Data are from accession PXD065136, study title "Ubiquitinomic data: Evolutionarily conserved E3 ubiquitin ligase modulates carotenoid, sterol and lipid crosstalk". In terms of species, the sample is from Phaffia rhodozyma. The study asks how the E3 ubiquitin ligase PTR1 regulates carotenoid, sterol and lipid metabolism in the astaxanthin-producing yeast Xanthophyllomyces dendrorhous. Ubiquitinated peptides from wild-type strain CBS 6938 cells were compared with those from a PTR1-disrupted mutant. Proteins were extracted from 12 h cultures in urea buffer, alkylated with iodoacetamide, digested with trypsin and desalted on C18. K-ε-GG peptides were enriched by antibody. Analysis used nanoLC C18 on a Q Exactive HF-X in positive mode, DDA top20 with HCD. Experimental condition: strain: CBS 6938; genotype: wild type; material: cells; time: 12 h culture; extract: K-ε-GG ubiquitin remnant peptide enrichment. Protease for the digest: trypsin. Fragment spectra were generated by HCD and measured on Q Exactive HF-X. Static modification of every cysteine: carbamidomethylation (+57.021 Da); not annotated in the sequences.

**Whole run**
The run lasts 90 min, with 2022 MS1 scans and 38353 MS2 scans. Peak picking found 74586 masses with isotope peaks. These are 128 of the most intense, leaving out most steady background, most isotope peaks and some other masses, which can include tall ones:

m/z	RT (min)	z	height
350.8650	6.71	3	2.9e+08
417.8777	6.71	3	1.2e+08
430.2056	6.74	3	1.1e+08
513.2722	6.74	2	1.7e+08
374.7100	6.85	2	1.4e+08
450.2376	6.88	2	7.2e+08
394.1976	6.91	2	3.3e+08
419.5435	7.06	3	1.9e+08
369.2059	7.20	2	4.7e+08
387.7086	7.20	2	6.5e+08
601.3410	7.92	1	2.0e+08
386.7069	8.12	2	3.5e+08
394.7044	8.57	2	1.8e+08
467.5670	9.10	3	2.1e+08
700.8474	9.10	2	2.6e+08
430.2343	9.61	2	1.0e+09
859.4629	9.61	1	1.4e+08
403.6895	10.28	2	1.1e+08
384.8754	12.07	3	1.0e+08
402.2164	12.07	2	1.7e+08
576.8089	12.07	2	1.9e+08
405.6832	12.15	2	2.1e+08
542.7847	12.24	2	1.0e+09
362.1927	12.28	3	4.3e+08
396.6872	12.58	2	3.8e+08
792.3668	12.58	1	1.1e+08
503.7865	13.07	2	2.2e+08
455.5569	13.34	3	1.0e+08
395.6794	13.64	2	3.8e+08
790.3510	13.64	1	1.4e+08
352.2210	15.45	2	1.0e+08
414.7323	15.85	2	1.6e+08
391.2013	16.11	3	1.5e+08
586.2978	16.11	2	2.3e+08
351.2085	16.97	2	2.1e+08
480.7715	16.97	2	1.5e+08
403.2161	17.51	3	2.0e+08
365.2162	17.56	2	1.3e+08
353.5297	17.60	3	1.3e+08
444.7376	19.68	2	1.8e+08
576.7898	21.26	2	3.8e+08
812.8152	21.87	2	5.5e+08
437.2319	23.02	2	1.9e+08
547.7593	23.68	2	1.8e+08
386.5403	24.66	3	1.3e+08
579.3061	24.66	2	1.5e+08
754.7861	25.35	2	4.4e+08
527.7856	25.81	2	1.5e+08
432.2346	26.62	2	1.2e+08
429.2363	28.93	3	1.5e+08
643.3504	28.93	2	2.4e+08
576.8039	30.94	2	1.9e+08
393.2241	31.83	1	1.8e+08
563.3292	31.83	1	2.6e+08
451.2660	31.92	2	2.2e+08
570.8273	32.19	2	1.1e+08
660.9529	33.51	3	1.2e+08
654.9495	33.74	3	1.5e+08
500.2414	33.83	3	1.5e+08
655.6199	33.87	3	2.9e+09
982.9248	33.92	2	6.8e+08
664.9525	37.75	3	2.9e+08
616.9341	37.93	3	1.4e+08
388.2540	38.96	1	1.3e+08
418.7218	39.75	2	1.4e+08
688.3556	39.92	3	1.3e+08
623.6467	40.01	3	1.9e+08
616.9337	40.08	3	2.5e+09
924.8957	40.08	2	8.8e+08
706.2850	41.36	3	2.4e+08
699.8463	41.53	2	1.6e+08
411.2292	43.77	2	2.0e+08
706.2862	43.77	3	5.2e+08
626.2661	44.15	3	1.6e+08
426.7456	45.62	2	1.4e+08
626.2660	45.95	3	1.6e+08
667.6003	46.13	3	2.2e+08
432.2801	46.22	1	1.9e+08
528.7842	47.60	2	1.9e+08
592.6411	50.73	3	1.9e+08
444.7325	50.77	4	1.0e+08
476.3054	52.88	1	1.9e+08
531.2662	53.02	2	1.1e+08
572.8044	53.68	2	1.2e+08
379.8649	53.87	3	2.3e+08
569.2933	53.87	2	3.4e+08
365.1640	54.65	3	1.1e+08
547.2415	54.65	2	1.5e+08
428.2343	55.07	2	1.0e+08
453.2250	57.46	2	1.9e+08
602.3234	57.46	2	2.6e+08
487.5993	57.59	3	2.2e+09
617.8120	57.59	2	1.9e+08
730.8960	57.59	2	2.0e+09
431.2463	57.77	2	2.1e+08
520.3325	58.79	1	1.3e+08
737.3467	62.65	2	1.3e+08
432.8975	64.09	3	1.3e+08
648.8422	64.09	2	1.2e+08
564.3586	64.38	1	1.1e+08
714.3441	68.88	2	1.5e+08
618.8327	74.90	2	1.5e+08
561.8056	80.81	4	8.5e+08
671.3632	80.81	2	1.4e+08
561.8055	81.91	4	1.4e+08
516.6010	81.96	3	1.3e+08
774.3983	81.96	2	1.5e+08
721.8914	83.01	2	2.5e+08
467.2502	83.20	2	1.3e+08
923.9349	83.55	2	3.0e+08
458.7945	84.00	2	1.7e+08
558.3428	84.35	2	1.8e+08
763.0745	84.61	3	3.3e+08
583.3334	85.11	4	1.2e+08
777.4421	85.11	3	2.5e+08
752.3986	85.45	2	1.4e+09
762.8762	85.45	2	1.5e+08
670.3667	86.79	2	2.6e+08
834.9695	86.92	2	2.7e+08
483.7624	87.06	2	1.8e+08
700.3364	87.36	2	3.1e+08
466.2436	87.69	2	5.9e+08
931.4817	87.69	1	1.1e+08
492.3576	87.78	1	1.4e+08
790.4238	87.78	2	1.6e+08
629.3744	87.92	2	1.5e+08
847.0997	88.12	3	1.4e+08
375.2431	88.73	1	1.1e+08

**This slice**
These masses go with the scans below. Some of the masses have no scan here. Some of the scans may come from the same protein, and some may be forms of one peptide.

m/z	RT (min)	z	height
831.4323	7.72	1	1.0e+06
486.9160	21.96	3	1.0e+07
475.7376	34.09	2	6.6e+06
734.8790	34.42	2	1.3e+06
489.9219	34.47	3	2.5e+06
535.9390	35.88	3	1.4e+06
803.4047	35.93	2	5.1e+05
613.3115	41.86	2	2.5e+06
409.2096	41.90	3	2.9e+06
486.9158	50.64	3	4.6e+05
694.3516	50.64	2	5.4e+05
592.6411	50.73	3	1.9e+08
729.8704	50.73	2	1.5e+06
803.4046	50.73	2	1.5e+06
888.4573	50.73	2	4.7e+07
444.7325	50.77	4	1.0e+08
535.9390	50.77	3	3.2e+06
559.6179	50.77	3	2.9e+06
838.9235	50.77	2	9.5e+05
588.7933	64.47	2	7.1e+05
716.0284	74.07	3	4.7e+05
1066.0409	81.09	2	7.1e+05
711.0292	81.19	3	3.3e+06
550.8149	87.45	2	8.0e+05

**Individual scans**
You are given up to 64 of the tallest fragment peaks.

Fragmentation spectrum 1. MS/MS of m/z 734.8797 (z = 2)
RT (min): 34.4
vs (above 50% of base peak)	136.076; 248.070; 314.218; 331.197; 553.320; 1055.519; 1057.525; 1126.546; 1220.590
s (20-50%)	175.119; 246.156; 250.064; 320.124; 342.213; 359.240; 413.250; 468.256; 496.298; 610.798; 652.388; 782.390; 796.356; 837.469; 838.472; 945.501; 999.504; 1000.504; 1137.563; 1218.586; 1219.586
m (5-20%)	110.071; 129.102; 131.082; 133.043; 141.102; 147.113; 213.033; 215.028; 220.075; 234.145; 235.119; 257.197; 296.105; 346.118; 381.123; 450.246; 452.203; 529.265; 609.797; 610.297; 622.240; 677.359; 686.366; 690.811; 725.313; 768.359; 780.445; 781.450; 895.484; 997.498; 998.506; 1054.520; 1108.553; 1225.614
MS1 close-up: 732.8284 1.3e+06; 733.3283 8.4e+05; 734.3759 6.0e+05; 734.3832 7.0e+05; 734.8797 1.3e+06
Explained peaks: 110.07 (imm H) | 129.10 (y1-H2O+) | 133.04 (imm C(cam)) | 147.11 (y1+) | 234.15 (y2+) | 314.22 (a2+) | 331.20 (y3+) | 342.21 (b2+) | 413.25 (b3+) | 450.25 (y4-H2O+) | 452.20 (GAWH internal) | 468.26 (y4+) | 686.37 (b5+) | 782.39 (y7+) | 895.48 (y8+) | 1000.50 (b8+) | 1126.55 (y10+) | 1137.56 (b9+) | 1225.61 (y11+)
Matches:
1. K[+114.0429]VACIGAWHPSK as its M+1 isotope, almost certain
Protein: 60s ribosomal protein l3 (A0A0F7SSD0, Phaffia rhodozyma)

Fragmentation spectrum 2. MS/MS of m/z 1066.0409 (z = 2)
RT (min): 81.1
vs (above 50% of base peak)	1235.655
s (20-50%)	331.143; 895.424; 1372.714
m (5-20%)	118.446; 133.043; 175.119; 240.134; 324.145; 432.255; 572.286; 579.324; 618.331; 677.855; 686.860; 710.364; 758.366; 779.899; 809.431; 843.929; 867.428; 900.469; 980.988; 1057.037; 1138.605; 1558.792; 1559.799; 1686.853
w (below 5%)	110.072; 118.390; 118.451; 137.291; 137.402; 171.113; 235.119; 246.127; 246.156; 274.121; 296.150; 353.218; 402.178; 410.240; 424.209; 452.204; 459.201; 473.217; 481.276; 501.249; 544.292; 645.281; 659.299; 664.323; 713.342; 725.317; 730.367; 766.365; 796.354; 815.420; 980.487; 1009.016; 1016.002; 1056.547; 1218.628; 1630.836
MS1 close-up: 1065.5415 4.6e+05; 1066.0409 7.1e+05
Explained peaks: 110.07 (imm H) | 133.04 (imm C(cam)) | 171.11 (b2+) | 175.12 (y1+) | 235.12 (HP internal) | 246.13 (CI-CO internal) | 246.16 (y2+) | 274.12 (CI internal) | 296.15 (WH-CO internal) | 324.15 (WH internal) | 331.14 (b3+) | 402.18 (ACIG internal) | 432.26 (y4+) | 452.20 (GAWH internal) | 501.25 (b5+) | 544.29 (a6+) | 572.29 (b6+) | 579.32 (y5+) | 618.33 (y10++) | 677.86 (y11-H2O++) | 686.86 (y11++) | 710.36 (y6+) | 730.37 (a7+) | 758.37 (b7+) | 779.90 (y12++) | 809.43 (y7+) | 815.42 (y13++) | 843.93 (y14++) | 867.43 (a8+) | 895.42 (b8+) | 900.47 (y15++) | 980.49 (y16++) | 980.99 (y16++ 13C) | 1016.00 (y17++) | 1138.61 (y9+) | 1218.63 (y10-NH3+) | 1235.66 (y10+) | 1372.71 (y11+) | 1558.79 (y12+) | 1559.80 (y12+ 13C) | 1686.85 (y14+)
Matches:
1. VACIGAWHPSK[+114.0429]VMFSVAR as its M+1 isotope, almost certain
Protein: 60s ribosomal protein l3 (A0A0F7SSD0, Phaffia rhodozyma)

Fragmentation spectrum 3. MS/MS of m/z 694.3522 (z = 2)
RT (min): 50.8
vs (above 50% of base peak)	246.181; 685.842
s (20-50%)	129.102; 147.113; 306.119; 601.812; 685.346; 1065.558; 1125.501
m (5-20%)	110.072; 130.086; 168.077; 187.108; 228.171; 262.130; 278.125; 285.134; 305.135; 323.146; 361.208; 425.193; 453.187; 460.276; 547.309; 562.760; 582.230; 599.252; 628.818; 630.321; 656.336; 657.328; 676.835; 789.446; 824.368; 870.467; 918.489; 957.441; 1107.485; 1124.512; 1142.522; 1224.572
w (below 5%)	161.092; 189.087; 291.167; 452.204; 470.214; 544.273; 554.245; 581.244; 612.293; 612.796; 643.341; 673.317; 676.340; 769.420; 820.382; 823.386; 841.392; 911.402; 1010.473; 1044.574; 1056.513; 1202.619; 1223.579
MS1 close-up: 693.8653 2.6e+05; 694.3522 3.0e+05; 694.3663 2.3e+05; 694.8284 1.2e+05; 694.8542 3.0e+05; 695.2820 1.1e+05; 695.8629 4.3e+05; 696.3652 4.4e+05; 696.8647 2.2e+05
Explained peaks: 110.07 (imm H) | 129.10 (y1-H2O+) | 130.09 (y1-NH3+) | 147.11 (y1+) | 168.08 (b2-H2O+) | 187.11 (SV internal) | 228.17 (y2-H2O+) | 246.18 (y2+) | 285.13 (HF internal) | 305.14 (b3-H2O+) | 306.12 (b3-NH3+) | 323.15 (b3+) | 361.21 (y3+) | 452.20 (b4-H2O+) | 453.19 (b4-NH3+) | 460.28 (y4+) | 470.21 (b4+) | 544.27 (K[+114.0429]SVD internal) | 547.31 (y5+) | 562.76 (b9-H2O++) | 581.24 (b5-H2O+) | 582.23 (b5-NH3+) | 599.25 (b5+) | 601.81 (y9++) | 612.29 (b10-H2O++) | 612.80 (b10-H2O++ 13C) | 630.32 (y10++) | 685.35 (parent-H2O++) | 685.84 (parent-NH3++) | 789.45 (y6+) | 823.39 (b6-H2O+) | 824.37 (b6-NH3+) | 841.39 (b6+) | 911.40 (b7-NH3+) | 918.49 (y7+) | 1010.47 (b8-NH3+) | 1065.56 (y8+) | 1124.51 (b9-H2O+) | 1125.50 (b9-NH3+) | 1142.52 (b9+) | 1202.62 (y9+) | 1223.58 (b10-H2O+) | 1224.57 (b10-NH3+)
Matches:
1. QGHFEK[+114.0429]SVDVK, almost certain
Protein: 60s ribosomal protein l3 (A0A0F7SSD0, Phaffia rhodozyma)

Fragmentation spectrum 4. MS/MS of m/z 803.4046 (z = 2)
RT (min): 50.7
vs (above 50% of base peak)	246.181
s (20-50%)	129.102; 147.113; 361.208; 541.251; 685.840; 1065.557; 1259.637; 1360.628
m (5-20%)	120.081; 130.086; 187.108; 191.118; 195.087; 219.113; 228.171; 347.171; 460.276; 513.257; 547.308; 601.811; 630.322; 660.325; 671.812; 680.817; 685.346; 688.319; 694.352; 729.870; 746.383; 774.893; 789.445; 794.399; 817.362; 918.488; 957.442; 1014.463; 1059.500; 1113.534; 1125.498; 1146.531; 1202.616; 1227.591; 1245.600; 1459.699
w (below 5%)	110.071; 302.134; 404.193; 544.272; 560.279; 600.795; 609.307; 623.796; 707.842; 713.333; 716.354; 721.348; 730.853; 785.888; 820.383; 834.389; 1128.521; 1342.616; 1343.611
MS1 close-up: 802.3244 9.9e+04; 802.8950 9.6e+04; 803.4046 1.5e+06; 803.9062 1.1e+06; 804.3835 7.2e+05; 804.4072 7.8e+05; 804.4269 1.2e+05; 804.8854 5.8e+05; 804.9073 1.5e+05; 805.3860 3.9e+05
Relative to scan 3, this peptide measures about 218.10 Da heavier. The peaks in common include that scan's y4+, y5+, y6+, y7+, y8+, y9+, y9++ and y10++. Moved by the same mass: that scan's b3+ to 541.25 (b5+ here), b4+ to 688.32 (b6+ here), b5+ to 817.36 (b7+ here), b6+ to 1059.50 (b8+ here), b9+ to 1360.63 (b11+ here).
Explained peaks: 110.07 (imm H) | 120.08 (imm F) | 129.10 (y1-H2O+) | 130.09 (y1-NH3+) | 147.11 (y1+) | 187.11 (SV internal) | 191.12 (a2+) | 195.09 (GH internal) | 219.11 (b2+) | 228.17 (y2-H2O+) | 246.18 (y2+) | 302.13 (SVD internal) | 347.17 (b3+) | 361.21 (y3+) | 404.19 (b4+) | 460.28 (y4+) | 513.26 (a5+) | 541.25 (b5+) | 544.27 (K[+114.0429]SVD internal) | 547.31 (y5+) | 601.81 (y9++) | 630.32 (y10++) | 660.33 (a6+) | 671.81 (b11-H2O++) | 680.82 (b11++) | 685.35 (y11-H2O++) | 685.84 (y11-NH3++) | 688.32 (b6+) | 694.35 (y11++) | 721.35 (b12-H2O++) | 729.87 (y12++) | 789.45 (y6+) | 794.40 (parent-H2O++) | 817.36 (b7+) | 918.49 (y7+) | 1059.50 (b8+) | 1065.56 (y8+) | 1128.52 (b9-H2O+) | 1146.53 (b9+) | 1202.62 (y9+) | 1227.59 (b10-H2O+) | 1245.60 (b10+) | 1259.64 (y10+) | 1342.62 (b11-H2O+) | 1343.61 (b11-NH3+) | 1360.63 (b11+) | 1459.70 (b12+)
Matches:
1. FAQGHFEK[+114.0429]SVDVK, almost certain
Protein: 60s ribosomal protein l3 (A0A0F7SSD0, Phaffia rhodozyma)

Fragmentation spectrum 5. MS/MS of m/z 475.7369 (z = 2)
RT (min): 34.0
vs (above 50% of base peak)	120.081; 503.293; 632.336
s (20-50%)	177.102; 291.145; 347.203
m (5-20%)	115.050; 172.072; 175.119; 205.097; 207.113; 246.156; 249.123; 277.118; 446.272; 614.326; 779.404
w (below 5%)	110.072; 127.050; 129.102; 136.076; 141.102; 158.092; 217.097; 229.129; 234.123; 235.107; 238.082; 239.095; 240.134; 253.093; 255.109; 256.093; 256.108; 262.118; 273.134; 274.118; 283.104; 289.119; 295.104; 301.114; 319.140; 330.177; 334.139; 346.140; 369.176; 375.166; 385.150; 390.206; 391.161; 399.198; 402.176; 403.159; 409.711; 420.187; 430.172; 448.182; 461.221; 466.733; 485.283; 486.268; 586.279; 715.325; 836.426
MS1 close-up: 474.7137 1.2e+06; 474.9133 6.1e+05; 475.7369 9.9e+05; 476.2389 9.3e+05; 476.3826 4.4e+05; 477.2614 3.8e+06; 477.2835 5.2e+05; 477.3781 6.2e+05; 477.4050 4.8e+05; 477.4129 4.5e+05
Explained peaks: 115.05 (b2+) | 120.08 (imm F) | 158.09 (y1-NH3+) | 172.07 (b3+) | 175.12 (y1+) | 177.10 (GF-CO internal) | 205.10 (GF internal) | 229.13 (y2-NH3+) | 246.16 (y2+) | 249.12 (FE-CO internal) | 262.12 (GGF internal) | 277.12 (FE internal) | 291.15 (a4+) | 319.14 (b4+) | 330.18 (y3-NH3+) | 334.14 (GFE internal) | 347.20 (y3+) | 390.21 (y7++) | 391.16 (GGFE internal) | 409.71 (y8-H2O++) | 420.19 (a5+) | 430.17 (b5-H2O+) | 446.27 (y4+) | 448.18 (b5+) | 466.73 (parent-H2O++) | 485.28 (y5-H2O+) | 486.27 (y5-NH3+) | 503.29 (y5+) | 614.33 (y6-H2O+) | 632.34 (y6+) | 779.40 (y7+) | 836.43 (y8+)
Matches:
1. GGGFEGVTAR, almost certain
Protein: 60s ribosomal protein l3 (A0A0F7SSD0, Phaffia rhodozyma)

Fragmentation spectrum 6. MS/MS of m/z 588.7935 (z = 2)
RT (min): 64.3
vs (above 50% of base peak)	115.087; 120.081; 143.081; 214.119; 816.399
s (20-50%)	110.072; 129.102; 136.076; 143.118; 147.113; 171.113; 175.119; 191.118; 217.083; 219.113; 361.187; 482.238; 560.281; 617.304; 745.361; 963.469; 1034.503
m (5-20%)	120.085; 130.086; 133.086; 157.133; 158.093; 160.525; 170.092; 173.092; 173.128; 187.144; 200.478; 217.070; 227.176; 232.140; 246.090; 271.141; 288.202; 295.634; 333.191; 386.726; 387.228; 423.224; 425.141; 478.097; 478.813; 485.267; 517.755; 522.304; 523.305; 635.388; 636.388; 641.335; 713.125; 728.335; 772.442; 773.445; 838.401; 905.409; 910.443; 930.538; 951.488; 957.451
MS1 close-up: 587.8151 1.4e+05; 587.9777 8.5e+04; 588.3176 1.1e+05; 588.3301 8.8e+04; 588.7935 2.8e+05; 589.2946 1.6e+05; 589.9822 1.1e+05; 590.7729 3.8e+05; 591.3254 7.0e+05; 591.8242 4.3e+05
Explained peaks: 110.07 (imm H) | 115.09 (a1+) | 120.08 (imm F) | 129.10 (y1-H2O+) | 130.09 (y1-NH3+) | 143.08 (b1+) | 147.11 (y1+) | 191.12 (AF-CO internal) | 214.12 (b2+) | 219.11 (AF internal) | 333.19 (a3+) | 361.19 (b3+) | 423.22 (y3+) | 482.24 (y8++) | 517.76 (y9++) | 560.28 (b5+) | 617.30 (b6+) | 728.34 (y6-NH3+) | 745.36 (y6+) | 816.40 (y7+) | 963.47 (y8+) | 1034.50 (y9+)
Matches:
1. [+43.0058]-VAFAQGHFEK, highly likely
Protein: 60s ribosomal protein l3 (A0A0F7SSD0, Phaffia rhodozyma)

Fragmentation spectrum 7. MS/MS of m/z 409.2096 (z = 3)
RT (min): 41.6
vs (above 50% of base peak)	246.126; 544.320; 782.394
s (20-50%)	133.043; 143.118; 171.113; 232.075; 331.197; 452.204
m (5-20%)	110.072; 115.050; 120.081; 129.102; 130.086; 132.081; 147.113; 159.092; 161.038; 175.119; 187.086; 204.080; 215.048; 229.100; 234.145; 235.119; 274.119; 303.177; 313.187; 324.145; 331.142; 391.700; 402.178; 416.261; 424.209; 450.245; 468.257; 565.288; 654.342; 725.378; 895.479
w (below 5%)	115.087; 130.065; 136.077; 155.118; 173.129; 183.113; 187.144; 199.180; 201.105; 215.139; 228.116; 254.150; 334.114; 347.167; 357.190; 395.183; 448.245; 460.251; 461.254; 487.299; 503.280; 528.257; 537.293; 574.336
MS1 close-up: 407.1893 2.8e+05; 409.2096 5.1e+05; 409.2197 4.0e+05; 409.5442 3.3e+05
Explained peaks: 110.07 (imm H) | 129.10 (y1-H2O+) | 130.09 (y1-NH3+) | 133.04 (imm C(cam)) | 143.12 (a2+) | 147.11 (y1+) | 159.09 (imm W) | 171.11 (b2+) | 234.15 (y2+) | 313.19 (y3-H2O+) | 331.14 (b3+) | 331.20 (y3+) | 391.70 (y7++) | 395.18 (AWH internal) | 402.18 (ACIG internal) | 448.25 (y8++) | 450.25 (y4-H2O+) | 452.20 (GAWH internal) | 468.26 (y4+) | 528.26 (y9++) | 654.34 (y5+) | 725.38 (y6+) | 782.39 (y7+) | 895.48 (y8+)
Matches:
1. VACIGAWHPSK, almost certain
Protein: 60s ribosomal protein l3 (A0A0F7SSD0, Phaffia rhodozyma)

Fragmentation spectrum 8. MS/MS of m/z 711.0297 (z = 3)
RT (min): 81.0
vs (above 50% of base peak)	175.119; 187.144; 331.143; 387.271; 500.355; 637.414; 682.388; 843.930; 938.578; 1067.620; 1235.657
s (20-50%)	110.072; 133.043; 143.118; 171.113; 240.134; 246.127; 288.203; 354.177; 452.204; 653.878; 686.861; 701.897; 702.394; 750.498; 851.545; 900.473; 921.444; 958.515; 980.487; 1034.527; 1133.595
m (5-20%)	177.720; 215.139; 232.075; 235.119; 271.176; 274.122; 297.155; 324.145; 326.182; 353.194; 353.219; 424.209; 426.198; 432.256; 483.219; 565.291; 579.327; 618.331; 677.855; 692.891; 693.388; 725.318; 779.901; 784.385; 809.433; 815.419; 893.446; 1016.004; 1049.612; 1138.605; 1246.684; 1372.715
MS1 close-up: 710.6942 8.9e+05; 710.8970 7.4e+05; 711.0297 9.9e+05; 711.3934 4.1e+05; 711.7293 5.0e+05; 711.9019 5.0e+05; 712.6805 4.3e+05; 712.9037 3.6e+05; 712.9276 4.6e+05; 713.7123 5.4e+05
Explained peaks: 110.07 (imm H) | 133.04 (imm C(cam)) | 143.12 (a2+) | 171.11 (b2+) | 175.12 (y1+) | 331.14 (b3+) | 432.26 (y4+) | 452.20 (GAWH internal) | 579.33 (y5+) | 618.33 (y10++) | 677.86 (y11-H2O++) | 686.86 (y11++) | 779.90 (y12++) | 809.43 (y7+) | 815.42 (y13++) | 843.93 (y14++) | 900.47 (y15++) | 980.49 (y16++) | 1016.00 (y17++) | 1138.61 (y9+) | 1235.66 (y10+) | 1372.72 (y11+)
Matches:
1. VACIGAWHPSK[+114.0429]VMFSVAR as its M+1 isotope, almost certain
Protein: 60s ribosomal protein l3 (A0A0F7SSD0, Phaffia rhodozyma)

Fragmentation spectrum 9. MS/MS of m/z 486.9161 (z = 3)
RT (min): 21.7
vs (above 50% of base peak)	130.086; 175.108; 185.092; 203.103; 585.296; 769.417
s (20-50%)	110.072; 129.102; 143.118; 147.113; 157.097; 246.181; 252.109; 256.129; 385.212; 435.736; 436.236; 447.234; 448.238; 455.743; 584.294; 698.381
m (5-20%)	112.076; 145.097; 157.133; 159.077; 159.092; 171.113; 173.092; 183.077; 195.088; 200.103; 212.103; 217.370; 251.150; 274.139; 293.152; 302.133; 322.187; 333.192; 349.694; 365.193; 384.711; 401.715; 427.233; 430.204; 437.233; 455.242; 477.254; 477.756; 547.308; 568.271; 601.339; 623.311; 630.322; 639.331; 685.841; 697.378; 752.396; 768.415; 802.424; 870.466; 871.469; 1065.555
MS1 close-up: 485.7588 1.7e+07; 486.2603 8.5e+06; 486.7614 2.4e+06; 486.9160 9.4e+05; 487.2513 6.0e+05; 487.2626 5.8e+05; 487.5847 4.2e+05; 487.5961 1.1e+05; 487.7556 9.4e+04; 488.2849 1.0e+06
Against scan 3, this peptide measures about 71.04 Da heavier. Recurring here: scan 3's y1+, y2+, y5+, y8+ and y10++.
Explained peaks: 110.07 (imm H) | 129.10 (y1-H2O+) | 130.09 (y1-NH3+) | 147.11 (y1+) | 183.08 (b2-NH3+) | 200.10 (b2+) | 246.18 (y2+) | 547.31 (y5+) | 630.32 (y10++) | 685.84 (y11-NH3++) | 1065.56 (y8+)
Matches:
1. AQGHFEK[+114.0429]SVDVK, more likely than not
Protein: 60s ribosomal protein l3 (A0A0F7SSD0, Phaffia rhodozyma), if the peptide is right

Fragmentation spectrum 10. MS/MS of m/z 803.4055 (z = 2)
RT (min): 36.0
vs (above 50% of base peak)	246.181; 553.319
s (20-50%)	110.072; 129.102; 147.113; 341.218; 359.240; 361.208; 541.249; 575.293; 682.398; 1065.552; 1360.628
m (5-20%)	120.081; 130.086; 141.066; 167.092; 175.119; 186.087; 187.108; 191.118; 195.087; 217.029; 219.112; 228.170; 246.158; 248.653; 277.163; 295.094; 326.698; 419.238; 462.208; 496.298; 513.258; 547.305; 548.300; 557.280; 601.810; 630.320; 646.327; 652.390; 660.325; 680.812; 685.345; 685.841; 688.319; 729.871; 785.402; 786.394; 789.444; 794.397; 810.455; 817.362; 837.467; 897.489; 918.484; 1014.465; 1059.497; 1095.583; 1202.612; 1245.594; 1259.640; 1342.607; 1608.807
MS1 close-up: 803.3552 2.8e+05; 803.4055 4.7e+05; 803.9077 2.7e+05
Same precursor as scan 4, but 15 min earlier. Recurring here: scan 4's y6+, y7+, y8+, y9+, y9++, y10+, y10++ and y12++.
Explained peaks: 110.07 (imm H) | 120.08 (imm F) | 129.10 (y1-H2O+) | 130.09 (y1-NH3+) | 147.11 (y1+) | 167.09 (GH-CO internal) | 186.09 (QG internal) | 187.11 (SV internal) | 191.12 (a2+) | 195.09 (GH internal) | 219.11 (b2+) | 228.17 (y2-H2O+) | 246.18 (y2+) | 361.21 (y3+) | 513.26 (a5+) | 541.25 (b5+) | 547.31 (y5+) | 601.81 (y9++) | 630.32 (y10++) | 660.33 (a6+) | 680.81 (b11++) | 685.35 (y11-H2O++) | 685.84 (y11-NH3++) | 688.32 (b6+) | 729.87 (y12++) | 789.44 (y6+) | 794.40 (parent-H2O++) | 817.36 (b7+) | 918.48 (y7+) | 1059.50 (b8+) | 1065.55 (y8+) | 1202.61 (y9+) | 1245.59 (b10+) | 1259.64 (y10+) | 1342.61 (b11-H2O+) | 1360.63 (b11+)
Matches:
1. FAQGHFEK[+114.0429]SVDVK, almost certain
Protein: 60s ribosomal protein l3 (A0A0F7SSD0, Phaffia rhodozyma)

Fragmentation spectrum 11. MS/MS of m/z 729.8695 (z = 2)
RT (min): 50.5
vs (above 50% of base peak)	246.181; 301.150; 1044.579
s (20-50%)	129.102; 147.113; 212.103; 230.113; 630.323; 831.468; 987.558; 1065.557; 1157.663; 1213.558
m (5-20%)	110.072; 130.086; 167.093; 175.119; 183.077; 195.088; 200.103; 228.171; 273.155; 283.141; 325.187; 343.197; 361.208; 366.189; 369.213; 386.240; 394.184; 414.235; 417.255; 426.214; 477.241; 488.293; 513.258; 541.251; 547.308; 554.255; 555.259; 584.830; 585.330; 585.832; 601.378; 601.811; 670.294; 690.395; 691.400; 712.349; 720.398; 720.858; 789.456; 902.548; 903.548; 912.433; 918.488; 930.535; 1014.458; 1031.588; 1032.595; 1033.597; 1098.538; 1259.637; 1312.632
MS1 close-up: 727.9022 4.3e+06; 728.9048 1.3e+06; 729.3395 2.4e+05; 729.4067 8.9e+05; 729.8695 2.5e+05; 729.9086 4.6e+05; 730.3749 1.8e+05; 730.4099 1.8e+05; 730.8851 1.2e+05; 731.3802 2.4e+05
Compared with scan 3, the neutral mass is about 71.03 Da heavier. Recurring here: that scan's y1+, y2+, y3+, y5+, y7+, y8+, y9++ and y10++. Moved by the same mass: scan 3's b3+ to 394.18 (b4+ here), b4+ to 541.25 (b5+ here), b5+ to 670.29 (b6+ here), b6+ to 912.43 (b7+ here), b9+ to 1213.56 (b10+ here).
Explained peaks: 110.07 (imm H) | 129.10 (y1-H2O+) | 130.09 (y1-NH3+) | 147.11 (y1+) | 183.08 (b2-NH3+) | 200.10 (b2+) | 228.17 (y2-H2O+) | 246.18 (y2+) | 343.20 (y3-H2O+) | 361.21 (y3+) | 366.19 (a4+) | 394.18 (b4+) | 513.26 (a5+) | 541.25 (b5+) | 547.31 (y5+) | 601.81 (y9++) | 630.32 (y10++) | 670.29 (b6+) | 720.86 (parent-H2O++) | 912.43 (b7+) | 918.49 (y7+) | 1065.56 (y8+) | 1098.54 (b9+) | 1213.56 (b10+) | 1259.64 (y10+) | 1312.63 (b11+)
Matches:
1. AQGHFEK[+114.0429]SVDVK, almost certain
Protein: 60s ribosomal protein l3 (A0A0F7SSD0, Phaffia rhodozyma)

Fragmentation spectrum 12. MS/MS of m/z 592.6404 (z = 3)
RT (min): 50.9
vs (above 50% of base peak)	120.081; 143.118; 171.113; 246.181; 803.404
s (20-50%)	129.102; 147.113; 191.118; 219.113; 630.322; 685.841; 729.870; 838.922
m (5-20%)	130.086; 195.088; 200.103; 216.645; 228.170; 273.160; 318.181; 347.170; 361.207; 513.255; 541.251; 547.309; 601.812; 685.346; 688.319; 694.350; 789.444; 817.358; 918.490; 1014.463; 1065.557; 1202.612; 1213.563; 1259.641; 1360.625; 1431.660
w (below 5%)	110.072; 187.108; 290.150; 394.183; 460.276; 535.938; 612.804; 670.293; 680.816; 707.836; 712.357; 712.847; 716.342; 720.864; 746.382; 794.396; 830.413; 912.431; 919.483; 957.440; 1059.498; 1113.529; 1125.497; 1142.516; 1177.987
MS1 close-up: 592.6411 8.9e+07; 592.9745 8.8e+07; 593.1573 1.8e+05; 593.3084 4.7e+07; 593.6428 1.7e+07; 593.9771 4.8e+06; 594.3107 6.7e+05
Relative to scan 10, the neutral mass is about 170.10 Da heavier. The peaks in common include scan 10's y6+, y7+, y8+, y9+, y9++, y10+, y10++ and y12++.
Explained peaks: 110.07 (imm H) | 120.08 (imm F) | 129.10 (y1-H2O+) | 130.09 (y1-NH3+) | 143.12 (a2+) | 147.11 (y1+) | 171.11 (b2+) | 187.11 (SV internal) | 191.12 (AF-CO internal) | 195.09 (GH internal) | 200.10 (AQ internal) | 219.11 (AF internal) | 228.17 (y2-H2O+) | 246.18 (y2+) | 290.15 (AFA internal) | 318.18 (b3+) | 347.17 (FAQ internal) | 361.21 (y3+) | 394.18 (AQGH internal) | 460.28 (y4+) | 535.94 (y13+++) | 547.31 (y5+) | 601.81 (y9++) | 630.32 (y10++) | 685.35 (y11-H2O++) | 685.84 (y11-NH3++) | 694.35 (y11++) | 720.86 (y12-H2O++) | 729.87 (y12++) | 789.44 (y6+) | 794.40 (y13-H2O++) | 803.40 (y13++) | 830.41 (y14-NH3++) | 838.92 (y14++) | 918.49 (y7+) | 1065.56 (y8+) | 1202.61 (y9+) | 1259.64 (y10+)
Matches:
1. VAFAQGHFEK[+114.0429]SVDVK, almost certain
Protein: 60s ribosomal protein l3 (A0A0F7SSD0, Phaffia rhodozyma)

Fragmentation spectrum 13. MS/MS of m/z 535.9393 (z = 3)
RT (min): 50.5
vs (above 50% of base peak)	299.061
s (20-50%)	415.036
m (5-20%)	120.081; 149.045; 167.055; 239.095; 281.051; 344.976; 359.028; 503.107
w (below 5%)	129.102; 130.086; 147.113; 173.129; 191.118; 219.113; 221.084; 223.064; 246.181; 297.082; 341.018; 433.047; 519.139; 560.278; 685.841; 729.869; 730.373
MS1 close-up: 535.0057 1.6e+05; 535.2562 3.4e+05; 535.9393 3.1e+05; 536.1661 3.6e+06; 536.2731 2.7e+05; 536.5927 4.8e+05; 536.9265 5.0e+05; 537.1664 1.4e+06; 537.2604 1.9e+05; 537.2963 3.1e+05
Same neutral mass as scan 10, in a different charge state, but 14 min later. Shared peaks include that scan's b2+, y1+, y2+ and y12++.
Explained peaks: 120.08 (imm F) | 129.10 (y1-H2O+) | 130.09 (y1-NH3+) | 147.11 (y1+) | 191.12 (a2+) | 219.11 (b2+) | 246.18 (y2+) | 685.84 (y11-NH3++) | 729.87 (y12++) | 730.37 (y12++ 13C)
Matches:
1. FAQGHFEK[+114.0429]SVDVK, highly likely
Protein: 60s ribosomal protein l3 (A0A0F7SSD0, Phaffia rhodozyma)

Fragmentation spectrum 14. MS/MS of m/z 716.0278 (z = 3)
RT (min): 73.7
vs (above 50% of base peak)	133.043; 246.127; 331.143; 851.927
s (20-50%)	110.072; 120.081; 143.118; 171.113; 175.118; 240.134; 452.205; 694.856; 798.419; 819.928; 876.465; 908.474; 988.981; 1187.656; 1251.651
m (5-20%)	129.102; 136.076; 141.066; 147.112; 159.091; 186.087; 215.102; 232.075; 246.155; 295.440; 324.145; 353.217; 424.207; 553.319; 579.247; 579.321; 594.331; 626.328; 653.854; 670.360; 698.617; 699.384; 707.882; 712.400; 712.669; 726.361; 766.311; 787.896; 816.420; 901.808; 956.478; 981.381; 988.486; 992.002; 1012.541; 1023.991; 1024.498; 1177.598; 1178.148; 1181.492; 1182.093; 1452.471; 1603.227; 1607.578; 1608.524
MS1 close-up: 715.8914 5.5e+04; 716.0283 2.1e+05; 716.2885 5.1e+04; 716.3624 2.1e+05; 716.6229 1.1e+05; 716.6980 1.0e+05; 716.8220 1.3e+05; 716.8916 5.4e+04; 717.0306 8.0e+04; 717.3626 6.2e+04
Against scan 7, this peptide measures about 920.45 Da heavier. The peaks in common include scan 7's b2+ and b3+. Moved by the same mass, divided by the ion's charge: scan 7's y3+ to 1251.65 (y10+ here), y7++ to 851.93 (y14++ here), y8++ to 908.47 (y15++ here), y9++ to 988.49 (y16++ here).
Explained peaks: 110.07 (imm H) | 120.08 (imm F) | 133.04 (imm C(cam)) | 143.12 (a2+) | 159.09 (imm W) | 171.11 (b2+) | 175.12 (y1+) | 232.08 (AC internal) | 246.16 (y2+) | 324.15 (WH internal) | 331.14 (b3+) | 452.21 (GAWH internal) | 579.32 (y5+) | 594.33 (y10-CH4SO++) | 626.33 (y10++) | 694.86 (y11++) | 726.36 (y6+) | 787.90 (y12++) | 819.93 (y14-CH4SO++) | 851.93 (y14++) | 876.47 (y15-CH4SO++) | 908.47 (y15++) | 956.48 (y16-CH4SO++) | 988.49 (y16++) | 988.98 (y16++ 13C) | 992.00 (y17-CH4SO++) | 1023.99 (y17++) | 1024.50 (y17++ 13C) | 1187.66 (y10-CH4SO+) | 1251.65 (y10+)
Matches:
1. VACIGAWHPSK[+114.0429]VM[+15.9949]FSVAR, almost certain
Protein: 60s ribosomal protein l3 (A0A0F7SSD0, Phaffia rhodozyma)

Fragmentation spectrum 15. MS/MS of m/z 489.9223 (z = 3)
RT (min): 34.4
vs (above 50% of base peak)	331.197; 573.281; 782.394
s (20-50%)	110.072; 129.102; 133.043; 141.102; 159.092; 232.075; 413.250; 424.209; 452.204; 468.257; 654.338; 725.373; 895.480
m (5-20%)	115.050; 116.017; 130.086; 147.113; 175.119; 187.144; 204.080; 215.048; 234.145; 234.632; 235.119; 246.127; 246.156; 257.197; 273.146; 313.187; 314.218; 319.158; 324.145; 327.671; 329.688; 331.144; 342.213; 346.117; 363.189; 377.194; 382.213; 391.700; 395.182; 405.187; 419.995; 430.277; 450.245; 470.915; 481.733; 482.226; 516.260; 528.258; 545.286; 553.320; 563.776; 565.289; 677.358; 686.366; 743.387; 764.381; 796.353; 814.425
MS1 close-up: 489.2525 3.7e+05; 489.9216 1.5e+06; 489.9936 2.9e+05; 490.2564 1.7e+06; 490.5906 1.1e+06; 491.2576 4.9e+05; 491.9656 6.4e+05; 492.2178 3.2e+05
Against scan 7, this peptide measures about 242.14 Da heavier. The peaks in common include scan 7's y3+, y4+, y5+, y6+, y7+, y7++, y8+ and y9++. Moved by the same mass: scan 7's b2+ to 413.25 (b3+ here), b3+ to 573.28 (b4+ here).
Explained peaks: 110.07 (imm H) | 129.10 (y1-H2O+) | 130.09 (y1-NH3+) | 133.04 (imm C(cam)) | 147.11 (y1+) | 159.09 (imm W) | 204.08 (AC-CO internal) | 232.08 (AC internal) | 234.15 (y2+) | 234.63 (y4++) | 235.12 (HP internal) | 313.19 (y3-H2O+) | 314.22 (a2+) | 319.16 (y5-NH3++) | 324.15 (WH internal) | 327.67 (y5++) | 331.14 (VAC internal) | 331.20 (y3+) | 342.21 (b2+) | 363.19 (y6++) | 391.70 (y7++) | 395.18 (AWH internal) | 413.25 (b3+) | 450.25 (y4-H2O+) | 452.20 (GAWH internal) | 468.26 (y4+) | 528.26 (y9++) | 545.29 (a4+) | 563.78 (y10++) | 573.28 (b4+) | 654.34 (y5+) | 686.37 (b5+) | 725.37 (y6+) | 743.39 (b6+) | 764.38 (y7-H2O+) | 782.39 (y7+) | 814.43 (b7+) | 895.48 (y8+)
Matches:
1. K[+114.0429]VACIGAWHPSK, almost certain
Protein: 60s ribosomal protein l3 (A0A0F7SSD0, Phaffia rhodozyma)

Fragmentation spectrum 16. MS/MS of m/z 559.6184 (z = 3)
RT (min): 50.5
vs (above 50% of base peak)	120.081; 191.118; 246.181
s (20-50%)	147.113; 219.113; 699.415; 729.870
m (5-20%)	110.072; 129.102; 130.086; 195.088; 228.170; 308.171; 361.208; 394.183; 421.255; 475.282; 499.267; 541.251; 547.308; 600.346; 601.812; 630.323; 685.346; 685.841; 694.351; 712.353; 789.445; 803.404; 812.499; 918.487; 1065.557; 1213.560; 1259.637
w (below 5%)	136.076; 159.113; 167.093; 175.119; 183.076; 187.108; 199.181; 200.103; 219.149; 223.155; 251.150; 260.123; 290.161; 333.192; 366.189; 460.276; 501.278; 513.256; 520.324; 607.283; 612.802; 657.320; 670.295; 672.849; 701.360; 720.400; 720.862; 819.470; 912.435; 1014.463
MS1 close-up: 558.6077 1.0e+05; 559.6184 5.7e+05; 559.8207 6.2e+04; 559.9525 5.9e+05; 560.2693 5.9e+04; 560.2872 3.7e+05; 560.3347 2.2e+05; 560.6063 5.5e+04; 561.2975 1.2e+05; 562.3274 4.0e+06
Compared with scan 10, the neutral mass is about 71.04 Da heavier. The peaks in common include that scan's y5+, y6+, y7+, y8+, y9++, y10+, y10++ and y12++.
Explained peaks: 110.07 (imm H) | 120.08 (imm F) | 129.10 (y1-H2O+) | 130.09 (y1-NH3+) | 147.11 (y1+) | 159.11 (SV-CO internal) | 167.09 (GH-CO internal) | 187.11 (SV internal) | 191.12 (a2+) | 195.09 (GH internal) | 200.10 (AQ internal) | 219.11 (b2+) | 228.17 (y2-H2O+) | 246.18 (y2+) | 361.21 (y3+) | 394.18 (AQGH internal) | 460.28 (y4+) | 547.31 (y5+) | 601.81 (y9++) | 630.32 (y10++) | 685.35 (y11-H2O++) | 685.84 (y11-NH3++) | 694.35 (y11++) | 720.86 (y12-H2O++) | 729.87 (y12++) | 789.45 (y6+) | 803.40 (y13++) | 918.49 (y7+) | 1065.56 (y8+) | 1259.64 (y10+)
Matches:
1. AFAQGHFEK[+114.0429]SVDVK, almost certain
Protein: 60s ribosomal protein l3 (A0A0F7SSD0, Phaffia rhodozyma)

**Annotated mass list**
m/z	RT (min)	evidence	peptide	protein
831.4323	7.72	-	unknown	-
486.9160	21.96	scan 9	AQGHFEK[+114.0429]SVDVK (uncertain)	60s ribosomal protein l3 (A0A0F7SSD0), if the peptide is right
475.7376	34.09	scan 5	GGGFEGVTAR	60s ribosomal protein l3 (A0A0F7SSD0)
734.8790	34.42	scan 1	K[+114.0429]VACIGAWHPSK as its M+1 isotope	60s ribosomal protein l3 (A0A0F7SSD0)
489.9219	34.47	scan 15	K[+114.0429]VACIGAWHPSK	60s ribosomal protein l3 (A0A0F7SSD0)
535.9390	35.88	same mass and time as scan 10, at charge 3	FAQGHFEK[+114.0429]SVDVK	60s ribosomal protein l3 (A0A0F7SSD0)
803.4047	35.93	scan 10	FAQGHFEK[+114.0429]SVDVK	60s ribosomal protein l3 (A0A0F7SSD0)
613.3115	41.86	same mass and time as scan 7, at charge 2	VACIGAWHPSK	60s ribosomal protein l3 (A0A0F7SSD0)
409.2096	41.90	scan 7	VACIGAWHPSK	60s ribosomal protein l3 (A0A0F7SSD0)
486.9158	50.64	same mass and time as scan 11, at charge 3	AQGHFEK[+114.0429]SVDVK	60s ribosomal protein l3 (A0A0F7SSD0)
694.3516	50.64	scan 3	QGHFEK[+114.0429]SVDVK	60s ribosomal protein l3 (A0A0F7SSD0)
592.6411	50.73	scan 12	VAFAQGHFEK[+114.0429]SVDVK	60s ribosomal protein l3 (A0A0F7SSD0)
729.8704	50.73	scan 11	AQGHFEK[+114.0429]SVDVK	60s ribosomal protein l3 (A0A0F7SSD0)
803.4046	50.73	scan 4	FAQGHFEK[+114.0429]SVDVK	60s ribosomal protein l3 (A0A0F7SSD0)
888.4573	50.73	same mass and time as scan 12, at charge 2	VAFAQGHFEK[+114.0429]SVDVK	60s ribosomal protein l3 (A0A0F7SSD0)
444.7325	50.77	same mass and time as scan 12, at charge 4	VAFAQGHFEK[+114.0429]SVDVK	60s ribosomal protein l3 (A0A0F7SSD0)
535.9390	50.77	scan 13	FAQGHFEK[+114.0429]SVDVK	60s ribosomal protein l3 (A0A0F7SSD0)
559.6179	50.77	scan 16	AFAQGHFEK[+114.0429]SVDVK	60s ribosomal protein l3 (A0A0F7SSD0)
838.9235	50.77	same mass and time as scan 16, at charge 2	AFAQGHFEK[+114.0429]SVDVK	60s ribosomal protein l3 (A0A0F7SSD0)
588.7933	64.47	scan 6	[+43.0058]-VAFAQGHFEK	60s ribosomal protein l3 (A0A0F7SSD0)
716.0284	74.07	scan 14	VACIGAWHPSK[+114.0429]VM[+15.9949]FSVAR	60s ribosomal protein l3 (A0A0F7SSD0)
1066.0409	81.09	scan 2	VACIGAWHPSK[+114.0429]VMFSVAR as its M+1 isotope	60s ribosomal protein l3 (A0A0F7SSD0)
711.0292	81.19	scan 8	VACIGAWHPSK[+114.0429]VMFSVAR as its M+1 isotope	60s ribosomal protein l3 (A0A0F7SSD0)
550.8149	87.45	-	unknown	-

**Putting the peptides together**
- Scans 1, 2, 3, 4, 5, 6, 7, 8, 10, 11, 12, 13, 14, 15 and 16: 10 peptides of 60s ribosomal protein l3 (A0A0F7SSD0, Phaffia rhodozyma). These scans cover residues 193-207, 224-233 and 249-267 of its 388 residues. Scan 9 may belong here too.